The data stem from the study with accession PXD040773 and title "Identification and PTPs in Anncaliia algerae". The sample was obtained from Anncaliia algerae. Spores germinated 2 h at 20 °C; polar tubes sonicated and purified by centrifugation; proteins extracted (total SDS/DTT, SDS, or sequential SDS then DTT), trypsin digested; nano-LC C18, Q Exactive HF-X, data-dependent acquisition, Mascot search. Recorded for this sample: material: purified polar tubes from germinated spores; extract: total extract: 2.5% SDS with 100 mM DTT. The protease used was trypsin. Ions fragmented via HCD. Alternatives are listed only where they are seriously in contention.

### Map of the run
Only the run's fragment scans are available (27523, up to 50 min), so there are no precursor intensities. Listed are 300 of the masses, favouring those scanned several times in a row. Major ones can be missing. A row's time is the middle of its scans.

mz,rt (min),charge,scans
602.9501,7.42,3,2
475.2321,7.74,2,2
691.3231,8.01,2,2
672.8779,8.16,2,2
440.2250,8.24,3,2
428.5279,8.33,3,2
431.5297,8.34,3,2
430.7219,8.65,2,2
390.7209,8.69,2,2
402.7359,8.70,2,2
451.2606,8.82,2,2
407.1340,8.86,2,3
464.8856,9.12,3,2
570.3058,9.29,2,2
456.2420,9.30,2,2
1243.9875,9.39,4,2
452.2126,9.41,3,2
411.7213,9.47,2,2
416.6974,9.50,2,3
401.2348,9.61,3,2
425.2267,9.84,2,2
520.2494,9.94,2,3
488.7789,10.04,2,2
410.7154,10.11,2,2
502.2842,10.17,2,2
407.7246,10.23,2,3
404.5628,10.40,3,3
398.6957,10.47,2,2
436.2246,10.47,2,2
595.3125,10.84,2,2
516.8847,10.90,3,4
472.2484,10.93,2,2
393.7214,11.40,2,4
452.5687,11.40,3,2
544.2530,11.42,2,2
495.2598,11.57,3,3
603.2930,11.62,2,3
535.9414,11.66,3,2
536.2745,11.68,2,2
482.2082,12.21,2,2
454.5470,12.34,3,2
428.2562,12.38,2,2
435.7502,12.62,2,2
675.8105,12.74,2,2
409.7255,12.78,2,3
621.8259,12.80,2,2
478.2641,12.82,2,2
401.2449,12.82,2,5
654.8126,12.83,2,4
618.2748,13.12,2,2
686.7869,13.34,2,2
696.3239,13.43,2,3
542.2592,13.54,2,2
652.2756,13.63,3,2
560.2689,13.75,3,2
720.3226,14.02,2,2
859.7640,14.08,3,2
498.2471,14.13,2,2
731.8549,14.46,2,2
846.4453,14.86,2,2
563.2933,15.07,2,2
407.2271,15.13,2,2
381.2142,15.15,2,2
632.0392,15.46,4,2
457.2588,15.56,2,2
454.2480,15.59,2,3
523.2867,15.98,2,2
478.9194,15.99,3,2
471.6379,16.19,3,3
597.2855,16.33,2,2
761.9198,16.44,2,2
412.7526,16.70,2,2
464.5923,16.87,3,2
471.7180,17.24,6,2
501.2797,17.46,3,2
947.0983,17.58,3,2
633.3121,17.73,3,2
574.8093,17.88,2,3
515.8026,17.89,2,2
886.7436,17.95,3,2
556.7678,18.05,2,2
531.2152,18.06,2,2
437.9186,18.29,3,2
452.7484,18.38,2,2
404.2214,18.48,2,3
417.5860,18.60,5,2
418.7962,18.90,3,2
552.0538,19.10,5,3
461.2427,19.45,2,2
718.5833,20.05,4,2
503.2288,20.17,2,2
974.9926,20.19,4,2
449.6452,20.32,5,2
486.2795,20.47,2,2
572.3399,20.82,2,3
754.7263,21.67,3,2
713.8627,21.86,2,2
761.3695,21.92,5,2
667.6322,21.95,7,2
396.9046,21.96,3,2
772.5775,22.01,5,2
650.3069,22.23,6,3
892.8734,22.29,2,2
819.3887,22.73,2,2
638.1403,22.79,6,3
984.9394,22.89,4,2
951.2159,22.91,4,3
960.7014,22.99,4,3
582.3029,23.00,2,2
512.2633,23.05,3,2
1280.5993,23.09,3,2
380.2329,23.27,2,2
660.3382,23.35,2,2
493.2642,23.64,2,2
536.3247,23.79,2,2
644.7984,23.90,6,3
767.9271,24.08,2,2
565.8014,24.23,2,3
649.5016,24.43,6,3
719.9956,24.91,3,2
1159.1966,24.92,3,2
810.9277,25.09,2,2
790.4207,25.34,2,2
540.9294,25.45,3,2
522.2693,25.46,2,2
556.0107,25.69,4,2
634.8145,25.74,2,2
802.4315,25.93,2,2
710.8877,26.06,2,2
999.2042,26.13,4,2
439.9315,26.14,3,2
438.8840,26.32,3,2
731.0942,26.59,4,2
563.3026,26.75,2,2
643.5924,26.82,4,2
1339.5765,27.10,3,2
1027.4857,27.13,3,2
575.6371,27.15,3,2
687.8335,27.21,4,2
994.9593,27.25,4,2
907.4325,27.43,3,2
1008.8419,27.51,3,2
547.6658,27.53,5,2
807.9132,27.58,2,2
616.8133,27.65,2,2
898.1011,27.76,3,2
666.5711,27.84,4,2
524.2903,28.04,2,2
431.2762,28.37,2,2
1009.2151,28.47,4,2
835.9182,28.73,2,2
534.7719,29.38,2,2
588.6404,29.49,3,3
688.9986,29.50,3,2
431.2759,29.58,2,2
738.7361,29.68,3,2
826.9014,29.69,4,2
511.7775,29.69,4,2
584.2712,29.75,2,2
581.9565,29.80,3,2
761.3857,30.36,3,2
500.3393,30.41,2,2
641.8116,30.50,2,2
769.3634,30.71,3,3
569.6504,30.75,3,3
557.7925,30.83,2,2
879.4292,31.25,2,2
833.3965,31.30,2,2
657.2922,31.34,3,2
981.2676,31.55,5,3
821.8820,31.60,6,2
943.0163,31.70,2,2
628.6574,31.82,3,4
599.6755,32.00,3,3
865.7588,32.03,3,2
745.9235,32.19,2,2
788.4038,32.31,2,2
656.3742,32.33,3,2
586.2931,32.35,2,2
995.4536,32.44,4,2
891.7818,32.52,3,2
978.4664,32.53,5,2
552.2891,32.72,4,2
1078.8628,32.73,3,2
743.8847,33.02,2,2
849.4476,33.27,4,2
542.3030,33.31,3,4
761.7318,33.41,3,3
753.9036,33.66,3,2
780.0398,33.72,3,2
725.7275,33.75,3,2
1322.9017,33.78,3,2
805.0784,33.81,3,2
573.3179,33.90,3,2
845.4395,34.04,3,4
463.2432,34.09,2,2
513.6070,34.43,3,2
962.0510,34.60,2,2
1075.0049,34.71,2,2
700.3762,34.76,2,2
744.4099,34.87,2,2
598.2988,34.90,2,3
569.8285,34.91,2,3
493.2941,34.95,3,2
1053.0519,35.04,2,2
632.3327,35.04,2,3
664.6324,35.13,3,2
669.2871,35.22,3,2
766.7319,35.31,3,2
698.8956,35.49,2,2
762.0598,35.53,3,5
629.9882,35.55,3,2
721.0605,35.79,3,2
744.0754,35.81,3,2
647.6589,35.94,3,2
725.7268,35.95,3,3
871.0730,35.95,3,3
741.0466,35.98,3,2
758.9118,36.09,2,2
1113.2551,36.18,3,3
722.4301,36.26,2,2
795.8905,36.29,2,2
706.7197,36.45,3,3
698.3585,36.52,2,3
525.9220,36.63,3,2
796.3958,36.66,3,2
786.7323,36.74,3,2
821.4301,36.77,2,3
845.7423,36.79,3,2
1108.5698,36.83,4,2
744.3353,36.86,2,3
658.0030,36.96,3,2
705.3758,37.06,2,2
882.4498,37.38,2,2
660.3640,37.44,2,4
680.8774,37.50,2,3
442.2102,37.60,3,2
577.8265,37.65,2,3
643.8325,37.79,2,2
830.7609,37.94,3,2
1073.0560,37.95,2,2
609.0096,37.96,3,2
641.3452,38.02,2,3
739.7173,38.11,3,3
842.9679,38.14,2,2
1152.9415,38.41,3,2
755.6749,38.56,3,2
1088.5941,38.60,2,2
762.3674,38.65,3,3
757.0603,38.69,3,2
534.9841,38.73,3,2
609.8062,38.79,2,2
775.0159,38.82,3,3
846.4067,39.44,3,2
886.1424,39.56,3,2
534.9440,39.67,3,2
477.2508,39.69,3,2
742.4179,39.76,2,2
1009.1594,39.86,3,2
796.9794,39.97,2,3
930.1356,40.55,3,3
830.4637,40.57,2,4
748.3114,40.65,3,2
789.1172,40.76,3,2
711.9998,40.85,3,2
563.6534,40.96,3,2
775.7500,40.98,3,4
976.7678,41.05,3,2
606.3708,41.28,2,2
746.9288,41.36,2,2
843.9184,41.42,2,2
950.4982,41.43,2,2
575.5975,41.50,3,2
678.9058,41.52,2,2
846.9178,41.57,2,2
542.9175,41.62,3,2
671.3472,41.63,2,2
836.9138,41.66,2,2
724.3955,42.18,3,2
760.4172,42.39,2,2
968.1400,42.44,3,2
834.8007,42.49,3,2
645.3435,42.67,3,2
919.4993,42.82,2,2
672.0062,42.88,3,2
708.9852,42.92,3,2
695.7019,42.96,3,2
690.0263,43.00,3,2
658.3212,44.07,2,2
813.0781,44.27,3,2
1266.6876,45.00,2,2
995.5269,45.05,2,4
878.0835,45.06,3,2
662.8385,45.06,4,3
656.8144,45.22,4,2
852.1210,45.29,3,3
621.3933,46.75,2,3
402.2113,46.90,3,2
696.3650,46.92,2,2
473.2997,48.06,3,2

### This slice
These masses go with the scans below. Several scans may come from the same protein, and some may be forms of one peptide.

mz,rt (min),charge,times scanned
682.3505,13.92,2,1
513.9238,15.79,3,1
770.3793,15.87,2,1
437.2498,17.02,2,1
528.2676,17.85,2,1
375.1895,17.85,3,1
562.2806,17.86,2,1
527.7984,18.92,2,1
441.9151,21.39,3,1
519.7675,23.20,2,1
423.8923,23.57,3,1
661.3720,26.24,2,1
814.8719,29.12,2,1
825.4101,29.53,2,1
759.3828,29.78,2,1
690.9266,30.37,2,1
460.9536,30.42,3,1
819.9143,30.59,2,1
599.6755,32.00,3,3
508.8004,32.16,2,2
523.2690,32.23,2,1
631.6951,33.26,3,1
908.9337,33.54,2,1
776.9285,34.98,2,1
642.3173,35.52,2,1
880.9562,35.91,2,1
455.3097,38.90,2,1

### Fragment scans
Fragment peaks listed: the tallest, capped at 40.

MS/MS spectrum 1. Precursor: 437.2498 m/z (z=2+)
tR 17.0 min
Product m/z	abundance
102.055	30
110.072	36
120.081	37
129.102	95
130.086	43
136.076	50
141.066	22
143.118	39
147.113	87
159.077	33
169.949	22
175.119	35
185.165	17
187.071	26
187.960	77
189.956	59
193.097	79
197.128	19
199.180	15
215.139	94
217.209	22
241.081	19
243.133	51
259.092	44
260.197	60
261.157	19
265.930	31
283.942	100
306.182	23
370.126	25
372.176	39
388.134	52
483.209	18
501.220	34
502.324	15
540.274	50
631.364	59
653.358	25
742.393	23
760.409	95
Peptide call: IEEEIIK (98%)
Ions assigned: immonium E (102.055) | y1-H2O+ (129.102) | y1-NH3+ (130.086) | y1+ (147.113) | a2+ (215.139) | b2+ (243.133) | y2+ (260.197) | int(EEE-H2O) (370.126) | b3+ (372.176) | int(EEE) (388.134) | b4-H2O+ (483.209) | b4+ (501.220) | y4+ (502.324) | y5+ (631.364) | y6-H2O+ (742.393) | y6+ (760.409)

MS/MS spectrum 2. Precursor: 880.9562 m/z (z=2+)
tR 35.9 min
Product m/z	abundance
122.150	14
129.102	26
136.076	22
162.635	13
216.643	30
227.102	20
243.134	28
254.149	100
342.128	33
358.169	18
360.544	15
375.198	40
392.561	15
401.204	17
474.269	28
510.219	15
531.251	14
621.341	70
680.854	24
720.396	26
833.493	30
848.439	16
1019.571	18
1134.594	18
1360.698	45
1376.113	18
Peptide call: ASLEPEDSVLVFVNNK (99%)
Ions assigned: y1-H2O+ (129.102) | int(EP) (227.102) | int(LE) (243.134) | b3-H2O+ (254.149) | int(PED) (342.128) | y3-NH3+ (358.169) | y3+ (375.198) | b4+ (401.204) | y4+ (474.269) | y5+ (621.341) | y12++ (680.854) | y6+ (720.396) | y7+ (833.493) | y9+ (1019.571) | y10+ (1134.594) | y12+ (1360.698)

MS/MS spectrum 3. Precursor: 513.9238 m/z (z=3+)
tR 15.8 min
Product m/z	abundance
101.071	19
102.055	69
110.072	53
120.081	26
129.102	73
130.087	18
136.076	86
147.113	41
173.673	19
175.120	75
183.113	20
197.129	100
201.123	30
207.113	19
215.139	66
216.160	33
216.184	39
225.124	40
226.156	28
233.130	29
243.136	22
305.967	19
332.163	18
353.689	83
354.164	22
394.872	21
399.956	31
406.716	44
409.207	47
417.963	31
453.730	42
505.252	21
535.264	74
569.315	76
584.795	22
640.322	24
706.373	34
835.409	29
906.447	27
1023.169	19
Peptide call: ELEVYAEHGSLHR (99%)
Ions assigned: a1+ (102.055) | immonium H (110.072) | immonium Y (136.076) | y1+ (175.120) | int(SL-H2O) (183.113) | int(SL) (201.123) | a2+ (215.139) | b2-H2O+ (225.124) | b2+ (243.136) | y6++ (353.689) | b3-H2O+ (354.164) | y7-H2O++ (409.207) | y8++ (453.730) | y9++ (535.264) | y5+ (569.315) | y10++ (584.795) | y11-H2O++ (640.322) | y6+ (706.373) | y7+ (835.409) | y8+ (906.447)

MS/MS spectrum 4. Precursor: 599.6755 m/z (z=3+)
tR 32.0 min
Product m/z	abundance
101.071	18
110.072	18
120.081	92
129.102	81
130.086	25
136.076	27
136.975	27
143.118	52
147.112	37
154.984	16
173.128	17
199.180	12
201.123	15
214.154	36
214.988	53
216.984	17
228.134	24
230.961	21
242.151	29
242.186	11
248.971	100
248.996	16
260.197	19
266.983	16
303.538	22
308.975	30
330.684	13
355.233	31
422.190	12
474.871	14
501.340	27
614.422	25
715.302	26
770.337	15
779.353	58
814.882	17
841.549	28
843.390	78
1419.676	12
Peptide call: KLENENDLNLIQIIK (99%)
Ions assigned: immonium Q (101.071) | y1-H2O+ (129.102) | y1-NH3+ (130.086) | y1+ (147.112) | b2+ (242.186) | y2+ (260.197) | int(LIQ) (355.233) | y4+ (501.340) | y5+ (614.422) | y7+ (841.549) | b7+ (843.390)

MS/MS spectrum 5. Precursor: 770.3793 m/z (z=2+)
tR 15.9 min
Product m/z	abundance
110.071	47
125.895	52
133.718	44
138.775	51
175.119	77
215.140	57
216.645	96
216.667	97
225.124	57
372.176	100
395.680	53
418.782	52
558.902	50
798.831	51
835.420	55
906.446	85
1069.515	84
Same neutral mass as scan 3, in a different charge state and at about the same time. Shared peaks include that scan's y1+, y7+ and y8+.
Peptide call: ELEVYAEHGSLHR (90%)
Ions assigned: immonium H (110.071) | y1+ (175.119) | a2+ (215.140) | b2-H2O+ (225.124) | b3+ (372.176) | y7+ (835.420) | y8+ (906.446) | y9+ (1069.515)

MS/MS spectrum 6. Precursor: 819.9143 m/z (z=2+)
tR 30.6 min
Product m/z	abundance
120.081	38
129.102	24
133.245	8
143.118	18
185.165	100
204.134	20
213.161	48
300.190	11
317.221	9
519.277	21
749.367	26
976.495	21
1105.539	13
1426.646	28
Peptide call: IVSSFENLTEDSLGK (99%)
Ions assigned: immonium F (120.081) | y1-H2O+ (129.102) | a2+ (185.165) | y2+ (204.134) | b2+ (213.161) | b3+ (300.190) | y3+ (317.221) | y5+ (519.277) | y7+ (749.367) | y9+ (976.495) | y10+ (1105.539) | y13+ (1426.646)

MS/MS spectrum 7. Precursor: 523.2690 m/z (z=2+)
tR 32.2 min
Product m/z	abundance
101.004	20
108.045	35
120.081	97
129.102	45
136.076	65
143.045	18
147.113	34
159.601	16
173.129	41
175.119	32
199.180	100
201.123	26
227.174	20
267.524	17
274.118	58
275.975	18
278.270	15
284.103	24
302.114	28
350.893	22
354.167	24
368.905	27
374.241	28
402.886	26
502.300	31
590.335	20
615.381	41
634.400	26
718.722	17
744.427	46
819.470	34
Peptide call: DWEIVVER (98%)
Ions assigned: y1+ (175.119) | a2+ (274.118) | b2-H2O+ (284.103) | b2+ (302.114) | y4+ (502.300) | y5+ (615.381) | y6+ (744.427)

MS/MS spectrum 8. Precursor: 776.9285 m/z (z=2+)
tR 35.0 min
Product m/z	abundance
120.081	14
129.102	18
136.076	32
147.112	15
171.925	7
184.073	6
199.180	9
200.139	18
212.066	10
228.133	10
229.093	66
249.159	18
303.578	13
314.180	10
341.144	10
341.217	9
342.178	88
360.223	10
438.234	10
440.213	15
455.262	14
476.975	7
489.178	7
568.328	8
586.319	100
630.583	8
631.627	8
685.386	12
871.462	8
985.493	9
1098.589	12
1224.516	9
Peptide call: NNLLINWVPENVK (99%)
Ions assigned: y1-H2O+ (129.102) | y1+ (147.112) | int(NL-CO) (200.139) | b2-NH3+ (212.066) | int(NL) (228.133) | b2+ (229.093) | a3+ (314.180) | int(PEN) (341.144) | int(NLL) (341.217) | b3+ (342.178) | y3+ (360.223) | b4-NH3+ (438.234) | int(VPEN) (440.213) | b4+ (455.262) | y5+ (586.319) | y6+ (685.386) | y7+ (871.462) | y8+ (985.493) | y9+ (1098.589)

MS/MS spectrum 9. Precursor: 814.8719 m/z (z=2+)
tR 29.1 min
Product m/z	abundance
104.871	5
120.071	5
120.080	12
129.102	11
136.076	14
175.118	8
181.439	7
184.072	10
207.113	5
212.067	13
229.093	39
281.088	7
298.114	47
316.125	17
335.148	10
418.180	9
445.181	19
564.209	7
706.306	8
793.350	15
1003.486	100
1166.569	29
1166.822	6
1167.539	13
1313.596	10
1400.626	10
Peptide call: NNSFYPISIEEC(+57.02)R (99%)
Ions assigned: immonium F (120.080) | immonium Y (136.076) | y1+ (175.118) | b2-NH3+ (212.067) | b2+ (229.093) | b3-H2O+ (298.114) | b3+ (316.125) | y2+ (335.148) | b4-H2O+ (445.181) | y5+ (706.306) | y6+ (793.350) | y8+ (1003.486) | y9+ (1166.569) | y10+ (1313.596) | y11+ (1400.626)

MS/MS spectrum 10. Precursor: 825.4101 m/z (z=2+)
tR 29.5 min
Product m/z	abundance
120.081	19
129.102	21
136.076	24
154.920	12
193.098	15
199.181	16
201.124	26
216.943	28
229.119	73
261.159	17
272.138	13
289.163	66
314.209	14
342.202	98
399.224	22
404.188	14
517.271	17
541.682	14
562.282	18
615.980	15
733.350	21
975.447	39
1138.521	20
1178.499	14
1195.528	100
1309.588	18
Peptide call: IDLIGYNQSEIDNR (99%)
Ions assigned: immonium Y (136.076) | a2+ (201.124) | b2+ (229.119) | y2-NH3+ (272.138) | y2+ (289.163) | a3+ (314.209) | b3+ (342.202) | int(DLIG) (399.224) | y3+ (404.188) | y4+ (517.271) | y6+ (733.350) | y8+ (975.447) | y9+ (1138.521) | y10-NH3+ (1178.499) | y10+ (1195.528)

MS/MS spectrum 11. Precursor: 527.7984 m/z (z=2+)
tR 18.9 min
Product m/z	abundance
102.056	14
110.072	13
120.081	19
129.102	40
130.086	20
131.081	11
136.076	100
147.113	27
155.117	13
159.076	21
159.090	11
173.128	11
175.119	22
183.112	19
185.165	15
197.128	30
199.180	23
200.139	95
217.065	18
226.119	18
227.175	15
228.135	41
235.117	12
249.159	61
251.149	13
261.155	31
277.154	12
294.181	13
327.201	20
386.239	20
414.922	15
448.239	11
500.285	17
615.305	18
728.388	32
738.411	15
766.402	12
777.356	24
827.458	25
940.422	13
Peptide call: NLVIDNPAAK (99%)
Ions assigned: y1-H2O+ (129.102) | y1-NH3+ (130.086) | y1+ (147.113) | a2+ (200.139) | b2+ (228.135) | b3+ (327.201) | y4+ (386.239) | y5+ (500.285) | y6+ (615.305) | y7+ (728.388) | a7+ (738.411) | b7+ (766.402) | y8+ (827.458)

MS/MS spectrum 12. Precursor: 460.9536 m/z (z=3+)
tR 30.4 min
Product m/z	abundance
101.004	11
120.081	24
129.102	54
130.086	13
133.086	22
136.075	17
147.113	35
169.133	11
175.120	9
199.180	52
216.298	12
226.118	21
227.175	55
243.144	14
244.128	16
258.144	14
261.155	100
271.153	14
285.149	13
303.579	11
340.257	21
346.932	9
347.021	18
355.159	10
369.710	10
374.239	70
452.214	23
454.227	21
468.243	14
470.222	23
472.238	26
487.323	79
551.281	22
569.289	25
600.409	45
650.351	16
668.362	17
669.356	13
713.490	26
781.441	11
Peptide call: EKDVPVLIILNK (99%)
Ions assigned: y1-H2O+ (129.102) | y1-NH3+ (130.086) | y1+ (147.113) | int(LI-CO) (199.180) | int(LI) (227.175) | y2-H2O+ (243.144) | y2-NH3+ (244.128) | b2+ (258.144) | y2+ (261.155) | b5++ (285.149) | int(LII) (340.257) | b3-H2O+ (355.159) | y3+ (374.239) | b4-H2O+ (454.227) | b4+ (472.238) | y4+ (487.323) | b5-H2O+ (551.281) | b5+ (569.289) | y5+ (600.409) | b6-H2O+ (650.351) | b6+ (668.362) | y6+ (713.490) | b7+ (781.441)

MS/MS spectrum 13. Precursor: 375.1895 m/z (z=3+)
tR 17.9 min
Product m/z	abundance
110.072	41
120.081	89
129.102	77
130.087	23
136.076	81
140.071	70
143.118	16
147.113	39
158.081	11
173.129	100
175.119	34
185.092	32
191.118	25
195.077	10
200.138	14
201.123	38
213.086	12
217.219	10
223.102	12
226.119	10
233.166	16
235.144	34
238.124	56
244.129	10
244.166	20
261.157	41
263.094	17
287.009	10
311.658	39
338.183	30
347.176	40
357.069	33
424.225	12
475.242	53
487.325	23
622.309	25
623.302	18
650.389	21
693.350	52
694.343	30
Peptide call: ETSLAFHYR (99%)
Ions assigned: immonium H (110.072) | immonium F (120.081) | immonium Y (136.076) | int(SL-CO) (173.129) | y1+ (175.119) | int(SL) (201.123) | b2-H2O+ (213.086) | y3++ (238.124) | y4++ (311.658) | y2+ (338.183) | y5++ (347.176) | y3+ (475.242) | y4+ (622.309) | y5+ (693.350)

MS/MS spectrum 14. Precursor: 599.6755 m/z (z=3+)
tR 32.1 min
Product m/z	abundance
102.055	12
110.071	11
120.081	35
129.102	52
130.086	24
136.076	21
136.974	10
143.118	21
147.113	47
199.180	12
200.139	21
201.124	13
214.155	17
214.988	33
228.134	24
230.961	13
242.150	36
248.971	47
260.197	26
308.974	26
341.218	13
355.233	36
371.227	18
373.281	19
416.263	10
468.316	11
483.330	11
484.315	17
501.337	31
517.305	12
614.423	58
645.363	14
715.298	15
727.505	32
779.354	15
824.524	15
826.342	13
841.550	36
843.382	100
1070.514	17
The same precursor as scan 4 and at about the same time. The peaks in common include that scan's b7+, y1+, y2+, y4+, y5+ and y7+.
Peptide call: KLENENDLNLIQIIK (99%)
Ions assigned: immonium E (102.055) | y1-H2O+ (129.102) | y1-NH3+ (130.086) | y1+ (147.113) | int(LN-CO) (200.139) | int(IQ-CO) (214.155) | int(LN) (228.134) | int(IQ) (242.150) | y2+ (260.197) | int(LNL) (341.218) | int(LIQ) (355.233) | b3+ (371.227) | y3+ (373.281) | int(LIQI) (468.316) | y4-H2O+ (483.330) | y4-NH3+ (484.315) | y4+ (501.337) | y5+ (614.423) | y6+ (727.505) | y7-NH3+ (824.524) | y7+ (841.550) | b7+ (843.382) | b9+ (1070.514)

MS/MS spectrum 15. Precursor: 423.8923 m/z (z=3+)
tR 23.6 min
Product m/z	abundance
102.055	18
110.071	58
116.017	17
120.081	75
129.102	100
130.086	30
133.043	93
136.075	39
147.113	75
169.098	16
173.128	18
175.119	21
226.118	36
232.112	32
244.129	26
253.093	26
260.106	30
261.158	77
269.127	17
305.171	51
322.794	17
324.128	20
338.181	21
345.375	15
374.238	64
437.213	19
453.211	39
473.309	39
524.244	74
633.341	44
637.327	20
Peptide call: SIHDALC(+57.02)VLNK (99%)
Ions assigned: immonium H (110.071) | y1-H2O+ (129.102) | y1-NH3+ (130.086) | immonium C(cam) (133.043) | y1+ (147.113) | a2+ (173.128) | int(C(+57.02)V-CO) (232.112) | y2-NH3+ (244.129) | int(HD) (253.093) | int(C(+57.02)V) (260.106) | y2+ (261.158) | int(HDA) (324.128) | b3+ (338.181) | y3+ (374.238) | int(IHDA) (437.213) | b4+ (453.211) | y4+ (473.309) | b5+ (524.244) | y5+ (633.341) | b6+ (637.327)

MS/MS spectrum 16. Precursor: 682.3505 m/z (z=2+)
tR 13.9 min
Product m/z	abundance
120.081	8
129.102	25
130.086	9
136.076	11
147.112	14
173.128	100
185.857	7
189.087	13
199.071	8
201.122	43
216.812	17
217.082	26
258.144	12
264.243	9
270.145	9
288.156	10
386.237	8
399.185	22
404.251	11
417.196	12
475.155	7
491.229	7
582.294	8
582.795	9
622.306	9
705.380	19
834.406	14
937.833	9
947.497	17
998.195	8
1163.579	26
Peptide call: SLSEIETAEKEK (99%)
Ions assigned: y1-H2O+ (129.102) | y1-NH3+ (130.086) | y1+ (147.112) | a2+ (173.128) | int(SE-CO) (189.087) | int(SE-H2O) (199.071) | b2+ (201.122) | int(SE) (217.082) | y2-H2O+ (258.144) | b3-H2O+ (270.145) | b3+ (288.156) | y3-H2O+ (386.237) | b4-H2O+ (399.185) | y3+ (404.251) | b4+ (417.196) | y10++ (582.294) | y10++ isotope (582.795) | y6+ (705.380) | y7+ (834.406) | y8+ (947.497) | y10+ (1163.579)

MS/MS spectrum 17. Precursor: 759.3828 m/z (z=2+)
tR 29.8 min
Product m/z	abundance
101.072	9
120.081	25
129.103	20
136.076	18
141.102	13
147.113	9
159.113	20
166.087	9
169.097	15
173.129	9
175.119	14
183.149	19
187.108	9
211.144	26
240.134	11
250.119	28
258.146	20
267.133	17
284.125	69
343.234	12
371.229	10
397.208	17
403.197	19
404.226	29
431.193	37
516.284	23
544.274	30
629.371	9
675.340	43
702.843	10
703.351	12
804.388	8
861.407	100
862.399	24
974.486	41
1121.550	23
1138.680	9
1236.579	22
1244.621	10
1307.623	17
Peptide call: LPADFIGEGVDQTR (99%)
Ions assigned: immonium Q (101.072) | immonium F (120.081) | int(PA-CO) (141.102) | int(PA) (169.097) | y1+ (175.119) | a2+ (183.149) | b2+ (211.144) | int(PAD) (284.125) | b4+ (397.208) | y3+ (404.226) | int(PADF) (431.193) | a5+ (516.284) | b5+ (544.274) | y6+ (675.340) | y13++ (702.843) | y13++ isotope (703.351) | y7+ (804.388) | y8+ (861.407) | y9+ (974.486) | y10+ (1121.550) | y11+ (1236.579) | y12+ (1307.623)

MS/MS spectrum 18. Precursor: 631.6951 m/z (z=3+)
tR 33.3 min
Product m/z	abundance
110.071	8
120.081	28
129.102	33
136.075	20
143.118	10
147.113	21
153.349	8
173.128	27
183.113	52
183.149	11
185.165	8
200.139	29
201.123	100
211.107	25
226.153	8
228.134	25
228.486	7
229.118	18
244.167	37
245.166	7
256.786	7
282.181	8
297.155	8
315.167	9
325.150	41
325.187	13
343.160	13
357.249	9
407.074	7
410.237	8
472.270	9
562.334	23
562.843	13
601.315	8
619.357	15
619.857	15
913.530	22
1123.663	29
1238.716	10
Peptide call: EVNLSINPIALKEDLPK (99%)
Ions assigned: y1-H2O+ (129.102) | y1+ (147.113) | int(NL-CO) (200.139) | a2+ (201.123) | b2-H2O+ (211.107) | y2-H2O+ (226.153) | int(NL) (228.134) | b2+ (229.118) | y2+ (244.167) | int(PIA) (282.181) | a3+ (315.167) | b3-H2O+ (325.150) | int(INP) (325.187) | b3+ (343.160) | y3+ (357.249) | y4+ (472.270) | y10++ (562.334) | y5+ (601.315) | y11++ (619.357) | y11++ isotope (619.857) | y8+ (913.530) | y10+ (1123.663)

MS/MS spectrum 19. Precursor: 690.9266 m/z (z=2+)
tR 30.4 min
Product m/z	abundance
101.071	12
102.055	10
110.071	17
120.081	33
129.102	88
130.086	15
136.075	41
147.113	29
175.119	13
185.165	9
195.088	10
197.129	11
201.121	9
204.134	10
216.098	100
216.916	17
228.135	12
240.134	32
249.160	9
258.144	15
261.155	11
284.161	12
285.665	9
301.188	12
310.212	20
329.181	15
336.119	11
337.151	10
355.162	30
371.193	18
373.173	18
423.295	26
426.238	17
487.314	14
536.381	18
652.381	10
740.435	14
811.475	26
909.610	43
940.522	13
The same neutral mass as scan 12, at another charge and at about the same time. The peaks in common include that scan's b2+, y1+ and y2+.
Peptide call: EKDVPVLIILNK (90%)
Ions assigned: a1+ (102.055) | y1-H2O+ (129.102) | y1-NH3+ (130.086) | y1+ (147.113) | b2-H2O+ (240.134) | b2+ (258.144) | y2+ (261.155) | int(PVL) (310.212) | b3-H2O+ (355.162) | b3+ (373.173) | int(PVLI) (423.295) | int(PVLII) (536.381) | y8+ (909.610)

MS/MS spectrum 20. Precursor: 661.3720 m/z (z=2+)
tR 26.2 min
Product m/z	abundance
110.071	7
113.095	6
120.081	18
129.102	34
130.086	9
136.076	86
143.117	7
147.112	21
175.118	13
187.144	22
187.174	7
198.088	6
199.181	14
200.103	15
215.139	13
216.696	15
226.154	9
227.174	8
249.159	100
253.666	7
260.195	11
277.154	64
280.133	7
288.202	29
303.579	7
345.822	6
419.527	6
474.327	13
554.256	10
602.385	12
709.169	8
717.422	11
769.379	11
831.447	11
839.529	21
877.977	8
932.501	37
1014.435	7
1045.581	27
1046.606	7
Peptide call: IYITNDGATILK (99%)
Ions assigned: y1-H2O+ (129.102) | y1-NH3+ (130.086) | immonium Y (136.076) | y1+ (147.112) | int(IT-CO) (187.144) | int(IL-CO) (199.181) | int(IT) (215.139) | int(IL) (227.174) | a2+ (249.159) | y2+ (260.195) | b2+ (277.154) | y4+ (474.327) | y6+ (602.385) | y8+ (831.447) | y9+ (932.501) | y10+ (1045.581)

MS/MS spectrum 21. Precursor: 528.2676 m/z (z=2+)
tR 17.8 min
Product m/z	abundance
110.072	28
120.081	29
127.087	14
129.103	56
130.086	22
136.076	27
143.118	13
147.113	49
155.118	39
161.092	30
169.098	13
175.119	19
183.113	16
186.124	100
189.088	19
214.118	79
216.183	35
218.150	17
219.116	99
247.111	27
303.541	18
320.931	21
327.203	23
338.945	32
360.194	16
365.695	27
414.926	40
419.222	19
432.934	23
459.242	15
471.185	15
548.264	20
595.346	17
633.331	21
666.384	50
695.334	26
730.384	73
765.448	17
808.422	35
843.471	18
Peptide call: M(+15.99)VLFENTGK at M+1 (99%)
Ions assigned: immonium F (120.081) | y1-H2O+ (129.103) | y1-NH3+ (130.086) | y1+ (147.113) | b2-CH4SO+ (183.113) | y2-H2O+ (186.124) | a2+ (219.116) | b2+ (247.111) | b3+ (360.194) | y4+ (419.222) | y5+ (548.264) | y6+ (695.334) | y7+ (808.422)

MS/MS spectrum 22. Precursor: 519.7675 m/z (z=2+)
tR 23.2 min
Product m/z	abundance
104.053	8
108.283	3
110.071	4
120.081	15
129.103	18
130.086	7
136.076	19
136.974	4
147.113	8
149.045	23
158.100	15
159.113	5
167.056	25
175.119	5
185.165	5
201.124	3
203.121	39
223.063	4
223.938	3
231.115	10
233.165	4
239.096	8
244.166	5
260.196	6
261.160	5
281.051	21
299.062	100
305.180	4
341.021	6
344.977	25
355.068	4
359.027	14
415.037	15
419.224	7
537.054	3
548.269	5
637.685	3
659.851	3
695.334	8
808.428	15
Peptide call: MVLFENTGK (99%)
Ions assigned: immonium M (104.053) | immonium F (120.081) | y1-H2O+ (129.103) | y1-NH3+ (130.086) | y1+ (147.113) | a2+ (203.121) | b2+ (231.115) | y3+ (305.180) | y4+ (419.224) | y5+ (548.269) | y6+ (695.334) | y7+ (808.428)

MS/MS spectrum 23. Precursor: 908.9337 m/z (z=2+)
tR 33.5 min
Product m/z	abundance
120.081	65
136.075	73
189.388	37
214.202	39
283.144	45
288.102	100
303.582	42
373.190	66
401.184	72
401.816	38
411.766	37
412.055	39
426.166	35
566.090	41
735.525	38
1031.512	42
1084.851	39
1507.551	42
Peptide call: (+42.01)-MNIFTHNNIGTVEER (25%)
Ions assigned: immonium F (120.081) | b2+ (288.102) | a3+ (373.190) | b3+ (401.184) | y9+ (1031.512)

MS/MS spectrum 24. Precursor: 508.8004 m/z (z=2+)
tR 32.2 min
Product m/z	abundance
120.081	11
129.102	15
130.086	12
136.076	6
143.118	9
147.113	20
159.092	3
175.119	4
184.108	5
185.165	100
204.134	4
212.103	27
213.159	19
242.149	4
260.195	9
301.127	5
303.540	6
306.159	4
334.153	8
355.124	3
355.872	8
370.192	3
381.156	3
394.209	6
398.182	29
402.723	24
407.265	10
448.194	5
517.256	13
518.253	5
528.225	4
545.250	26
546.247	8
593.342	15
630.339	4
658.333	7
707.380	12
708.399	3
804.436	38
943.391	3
Peptide call: LVPNWFIK (98%)
Ions assigned: immonium F (120.081) | y1-H2O+ (129.102) | y1-NH3+ (130.086) | y1+ (147.113) | immonium W (159.092) | int(PN-CO) (184.108) | a2+ (185.165) | int(PN) (212.103) | b2+ (213.159) | y2+ (260.195) | int(NW) (301.127) | int(WF-CO) (306.159) | int(WF) (334.153) | y6-NH3++ (394.209) | int(PNW) (398.182) | y6++ (402.723) | y3+ (407.265) | int(NWF) (448.194) | int(PNWF) (545.250) | y4+ (593.342) | int(PNWFI) (658.333) | y5+ (707.380) | y6+ (804.436)

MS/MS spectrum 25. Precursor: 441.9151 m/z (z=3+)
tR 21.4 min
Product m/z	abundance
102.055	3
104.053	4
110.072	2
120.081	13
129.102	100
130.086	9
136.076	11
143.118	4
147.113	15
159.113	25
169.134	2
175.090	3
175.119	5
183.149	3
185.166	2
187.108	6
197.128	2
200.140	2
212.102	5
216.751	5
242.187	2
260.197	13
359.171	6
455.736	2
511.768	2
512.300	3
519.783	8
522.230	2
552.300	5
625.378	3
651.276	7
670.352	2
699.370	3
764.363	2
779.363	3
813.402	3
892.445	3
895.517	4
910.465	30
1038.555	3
Peptide call: VSVKPNFYELK (99%)
Ions assigned: immonium E (102.055) | immonium F (120.081) | y1-H2O+ (129.102) | y1-NH3+ (130.086) | immonium Y (136.076) | y1+ (147.113) | a2+ (159.113) | b2+ (187.108) | int(PN) (212.102) | y2-H2O+ (242.187) | y2+ (260.197) | int(PNF) (359.171) | y7++ (455.736) | y8++ (519.783) | int(PNFY) (522.230) | y4+ (552.300) | int(PNFYE) (651.276) | y5+ (699.370) | int(PNFYEL) (764.363) | y6+ (813.402) | y7-H2O+ (892.445) | y7+ (910.465) | y8+ (1038.555)

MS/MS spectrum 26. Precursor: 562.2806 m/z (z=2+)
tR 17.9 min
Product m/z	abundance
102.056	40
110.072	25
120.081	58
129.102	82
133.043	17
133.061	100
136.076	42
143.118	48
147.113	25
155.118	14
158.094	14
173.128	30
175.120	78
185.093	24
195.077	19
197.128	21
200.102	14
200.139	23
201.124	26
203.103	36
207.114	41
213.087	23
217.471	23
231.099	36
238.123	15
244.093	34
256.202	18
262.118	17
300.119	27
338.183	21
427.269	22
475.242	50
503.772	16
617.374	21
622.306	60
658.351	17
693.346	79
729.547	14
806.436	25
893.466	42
The same neutral mass as scan 13, in a different charge state and at about the same time. The peaks in common include that scan's y1+, y2+, y3+, y4+ and y5+.
Peptide call: ETSLAFHYR (99%)
Ions assigned: a1+ (102.056) | immonium H (110.072) | immonium F (120.081) | immonium Y (136.076) | y1-NH3+ (158.094) | int(SL-CO) (173.128) | y1+ (175.120) | int(SL) (201.124) | a2+ (203.103) | b2-H2O+ (213.087) | b2+ (231.099) | b3-H2O+ (300.119) | y2+ (338.183) | y3+ (475.242) | y4+ (622.306) | y5+ (693.346) | y6+ (806.436) | y7+ (893.466)

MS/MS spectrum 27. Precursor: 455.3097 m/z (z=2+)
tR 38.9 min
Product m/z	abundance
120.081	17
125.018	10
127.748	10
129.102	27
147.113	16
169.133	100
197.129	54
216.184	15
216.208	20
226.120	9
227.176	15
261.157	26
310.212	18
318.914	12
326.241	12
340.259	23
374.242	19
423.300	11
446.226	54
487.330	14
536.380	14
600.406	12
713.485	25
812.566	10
Relative to scan 12, this peptide measures about 471.23 Da lighter. The peaks in common include that scan's y1+, y2+, y3+, y4+, y5+ and y6+. Shifted by that mass: that scan's b6+ to 197.129 (b2+ here), b7+ to 310.212 (b3+ here).
Peptide call: PVLIILNK (99%)
Ions assigned: y1-H2O+ (129.102) | y1+ (147.113) | a2+ (169.133) | b2+ (197.129) | int(LI) (227.176) | y2+ (261.157) | b3+ (310.212) | int(LII) (340.259) | y3+ (374.242) | b4+ (423.300) | y4+ (487.330) | b5+ (536.380) | y5+ (600.406) | y6+ (713.485) | y7+ (812.566)

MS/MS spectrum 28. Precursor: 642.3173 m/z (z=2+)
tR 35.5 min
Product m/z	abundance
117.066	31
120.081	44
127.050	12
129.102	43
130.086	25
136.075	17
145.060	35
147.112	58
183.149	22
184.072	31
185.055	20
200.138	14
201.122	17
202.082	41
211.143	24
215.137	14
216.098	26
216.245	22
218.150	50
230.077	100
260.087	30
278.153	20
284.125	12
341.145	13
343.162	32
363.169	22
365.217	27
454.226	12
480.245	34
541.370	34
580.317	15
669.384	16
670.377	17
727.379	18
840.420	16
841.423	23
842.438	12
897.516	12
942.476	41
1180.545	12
Peptide call: NDLTNFVDFAK (99%)
Ions assigned: immonium F (120.081) | y1-H2O+ (129.102) | y1-NH3+ (130.086) | y1+ (147.112) | y2-H2O+ (200.138) | y2-NH3+ (201.122) | a2+ (202.082) | int(LT) (215.137) | int(TN) (216.098) | y2+ (218.150) | b2+ (230.077) | b3+ (343.162) | y3+ (365.217) | y4+ (480.245) | y7+ (840.420)

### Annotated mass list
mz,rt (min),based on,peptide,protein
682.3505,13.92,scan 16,SLSEIETAEKEK,Uncharacterized protein (A0A059F525)
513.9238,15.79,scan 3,ELEVYAEHGSLHR,Trehalose-phosphatase (A0A059EZB2)
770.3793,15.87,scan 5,ELEVYAEHGSLHR,Trehalose-phosphatase (A0A059EZB2)
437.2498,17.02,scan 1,IEEEIIK,"Probable isoleucine--tRNA ligase, cytoplasmic (A0A059EZS8)"
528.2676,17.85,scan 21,M(+15.99)VLFENTGK at M+1,Uncharacterized protein (A0A059F525)
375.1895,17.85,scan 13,ETSLAFHYR,Trehalose-phosphatase (A0A059EZB2)
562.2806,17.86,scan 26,ETSLAFHYR,Trehalose-phosphatase (A0A059EZB2)
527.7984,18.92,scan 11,NLVIDNPAAK,Uncharacterized protein (A0A059F525)
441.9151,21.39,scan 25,VSVKPNFYELK,"Probable isoleucine--tRNA ligase, cytoplasmic (A0A059EZS8)"
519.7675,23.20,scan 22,MVLFENTGK,Uncharacterized protein (A0A059F525)
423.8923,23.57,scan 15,SIHDALC(+57.02)VLNK,Uncharacterized protein (A0A059F525)
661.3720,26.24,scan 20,IYITNDGATILK,Uncharacterized protein (A0A059F525)
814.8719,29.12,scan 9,NNSFYPISIEEC(+57.02)R,Trehalose-phosphatase (A0A059EZB2)
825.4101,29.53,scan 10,IDLIGYNQSEIDNR,Small GTP-binding protein domain (A0A059F213)
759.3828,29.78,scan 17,LPADFIGEGVDQTR,"Probable isoleucine--tRNA ligase, cytoplasmic (A0A059EZS8)"
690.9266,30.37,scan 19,EKDVPVLIILNK,Small GTP-binding protein domain (A0A059F213)
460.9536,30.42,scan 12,EKDVPVLIILNK,Small GTP-binding protein domain (A0A059F213)
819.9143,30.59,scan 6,IVSSFENLTEDSLGK,Uncharacterized protein (A0A059F525)
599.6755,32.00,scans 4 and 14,KLENENDLNLIQIIK,Uncharacterized protein (A0A059F525)
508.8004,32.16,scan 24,LVPNWFIK,"Probable isoleucine--tRNA ligase, cytoplasmic (A0A059EZS8)"
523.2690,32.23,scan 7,DWEIVVER,"Probable isoleucine--tRNA ligase, cytoplasmic (A0A059EZS8)"
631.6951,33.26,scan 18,EVNLSINPIALKEDLPK,Trehalose-phosphatase (A0A059EZB2)
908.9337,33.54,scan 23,(+42.01)-MNIFTHNNIGTVEER (only a guess),"Uncharacterized protein (A0A059F525), if the peptide is right"
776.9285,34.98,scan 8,NNLLINWVPENVK,"Probable isoleucine--tRNA ligase, cytoplasmic (A0A059EZS8)"
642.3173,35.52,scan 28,NDLTNFVDFAK,Trehalose-phosphatase (A0A059EZB2)
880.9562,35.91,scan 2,ASLEPEDSVLVFVNNK,"Probable isoleucine--tRNA ligase, cytoplasmic (A0A059EZS8)"
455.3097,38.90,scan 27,PVLIILNK,Small GTP-binding protein domain (A0A059F213)

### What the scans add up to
- Scans 1, 2, 7, 8, 17, 24 and 25: 7 peptides of Probable isoleucine--tRNA ligase, cytoplasmic (H312_02339, A0A059EZS8). These scans cover residues 10-16, 126-133, 406-413, 424-436, 538-551, 839-849 and 940-955 of its 998 residues.
- Scans 3, 5, 9, 13, 18, 26 and 28: 5 peptides of Trehalose-phosphatase (H312_02554, A0A059EZB2). These scans cover residues 107-119, 231-241, 258-274, 551-563 and 601-609 of its 724 residues.
- Scans 4, 6, 11, 14, 15, 16, 20, 21 and 22: 7 peptides of Uncharacterized protein (H312_00333, A0A059F525). These scans cover residues 53-74, 175-189, 245-256, 313-327, 341-349 and 370-380 of its 478 residues. Scan 23 may belong here too.
- Scans 10, 12, 19 and 27: 3 peptides of Small GTP-binding protein domain (H312_01419, A0A059F213). These scans cover residues 114-139 of its 192 residues.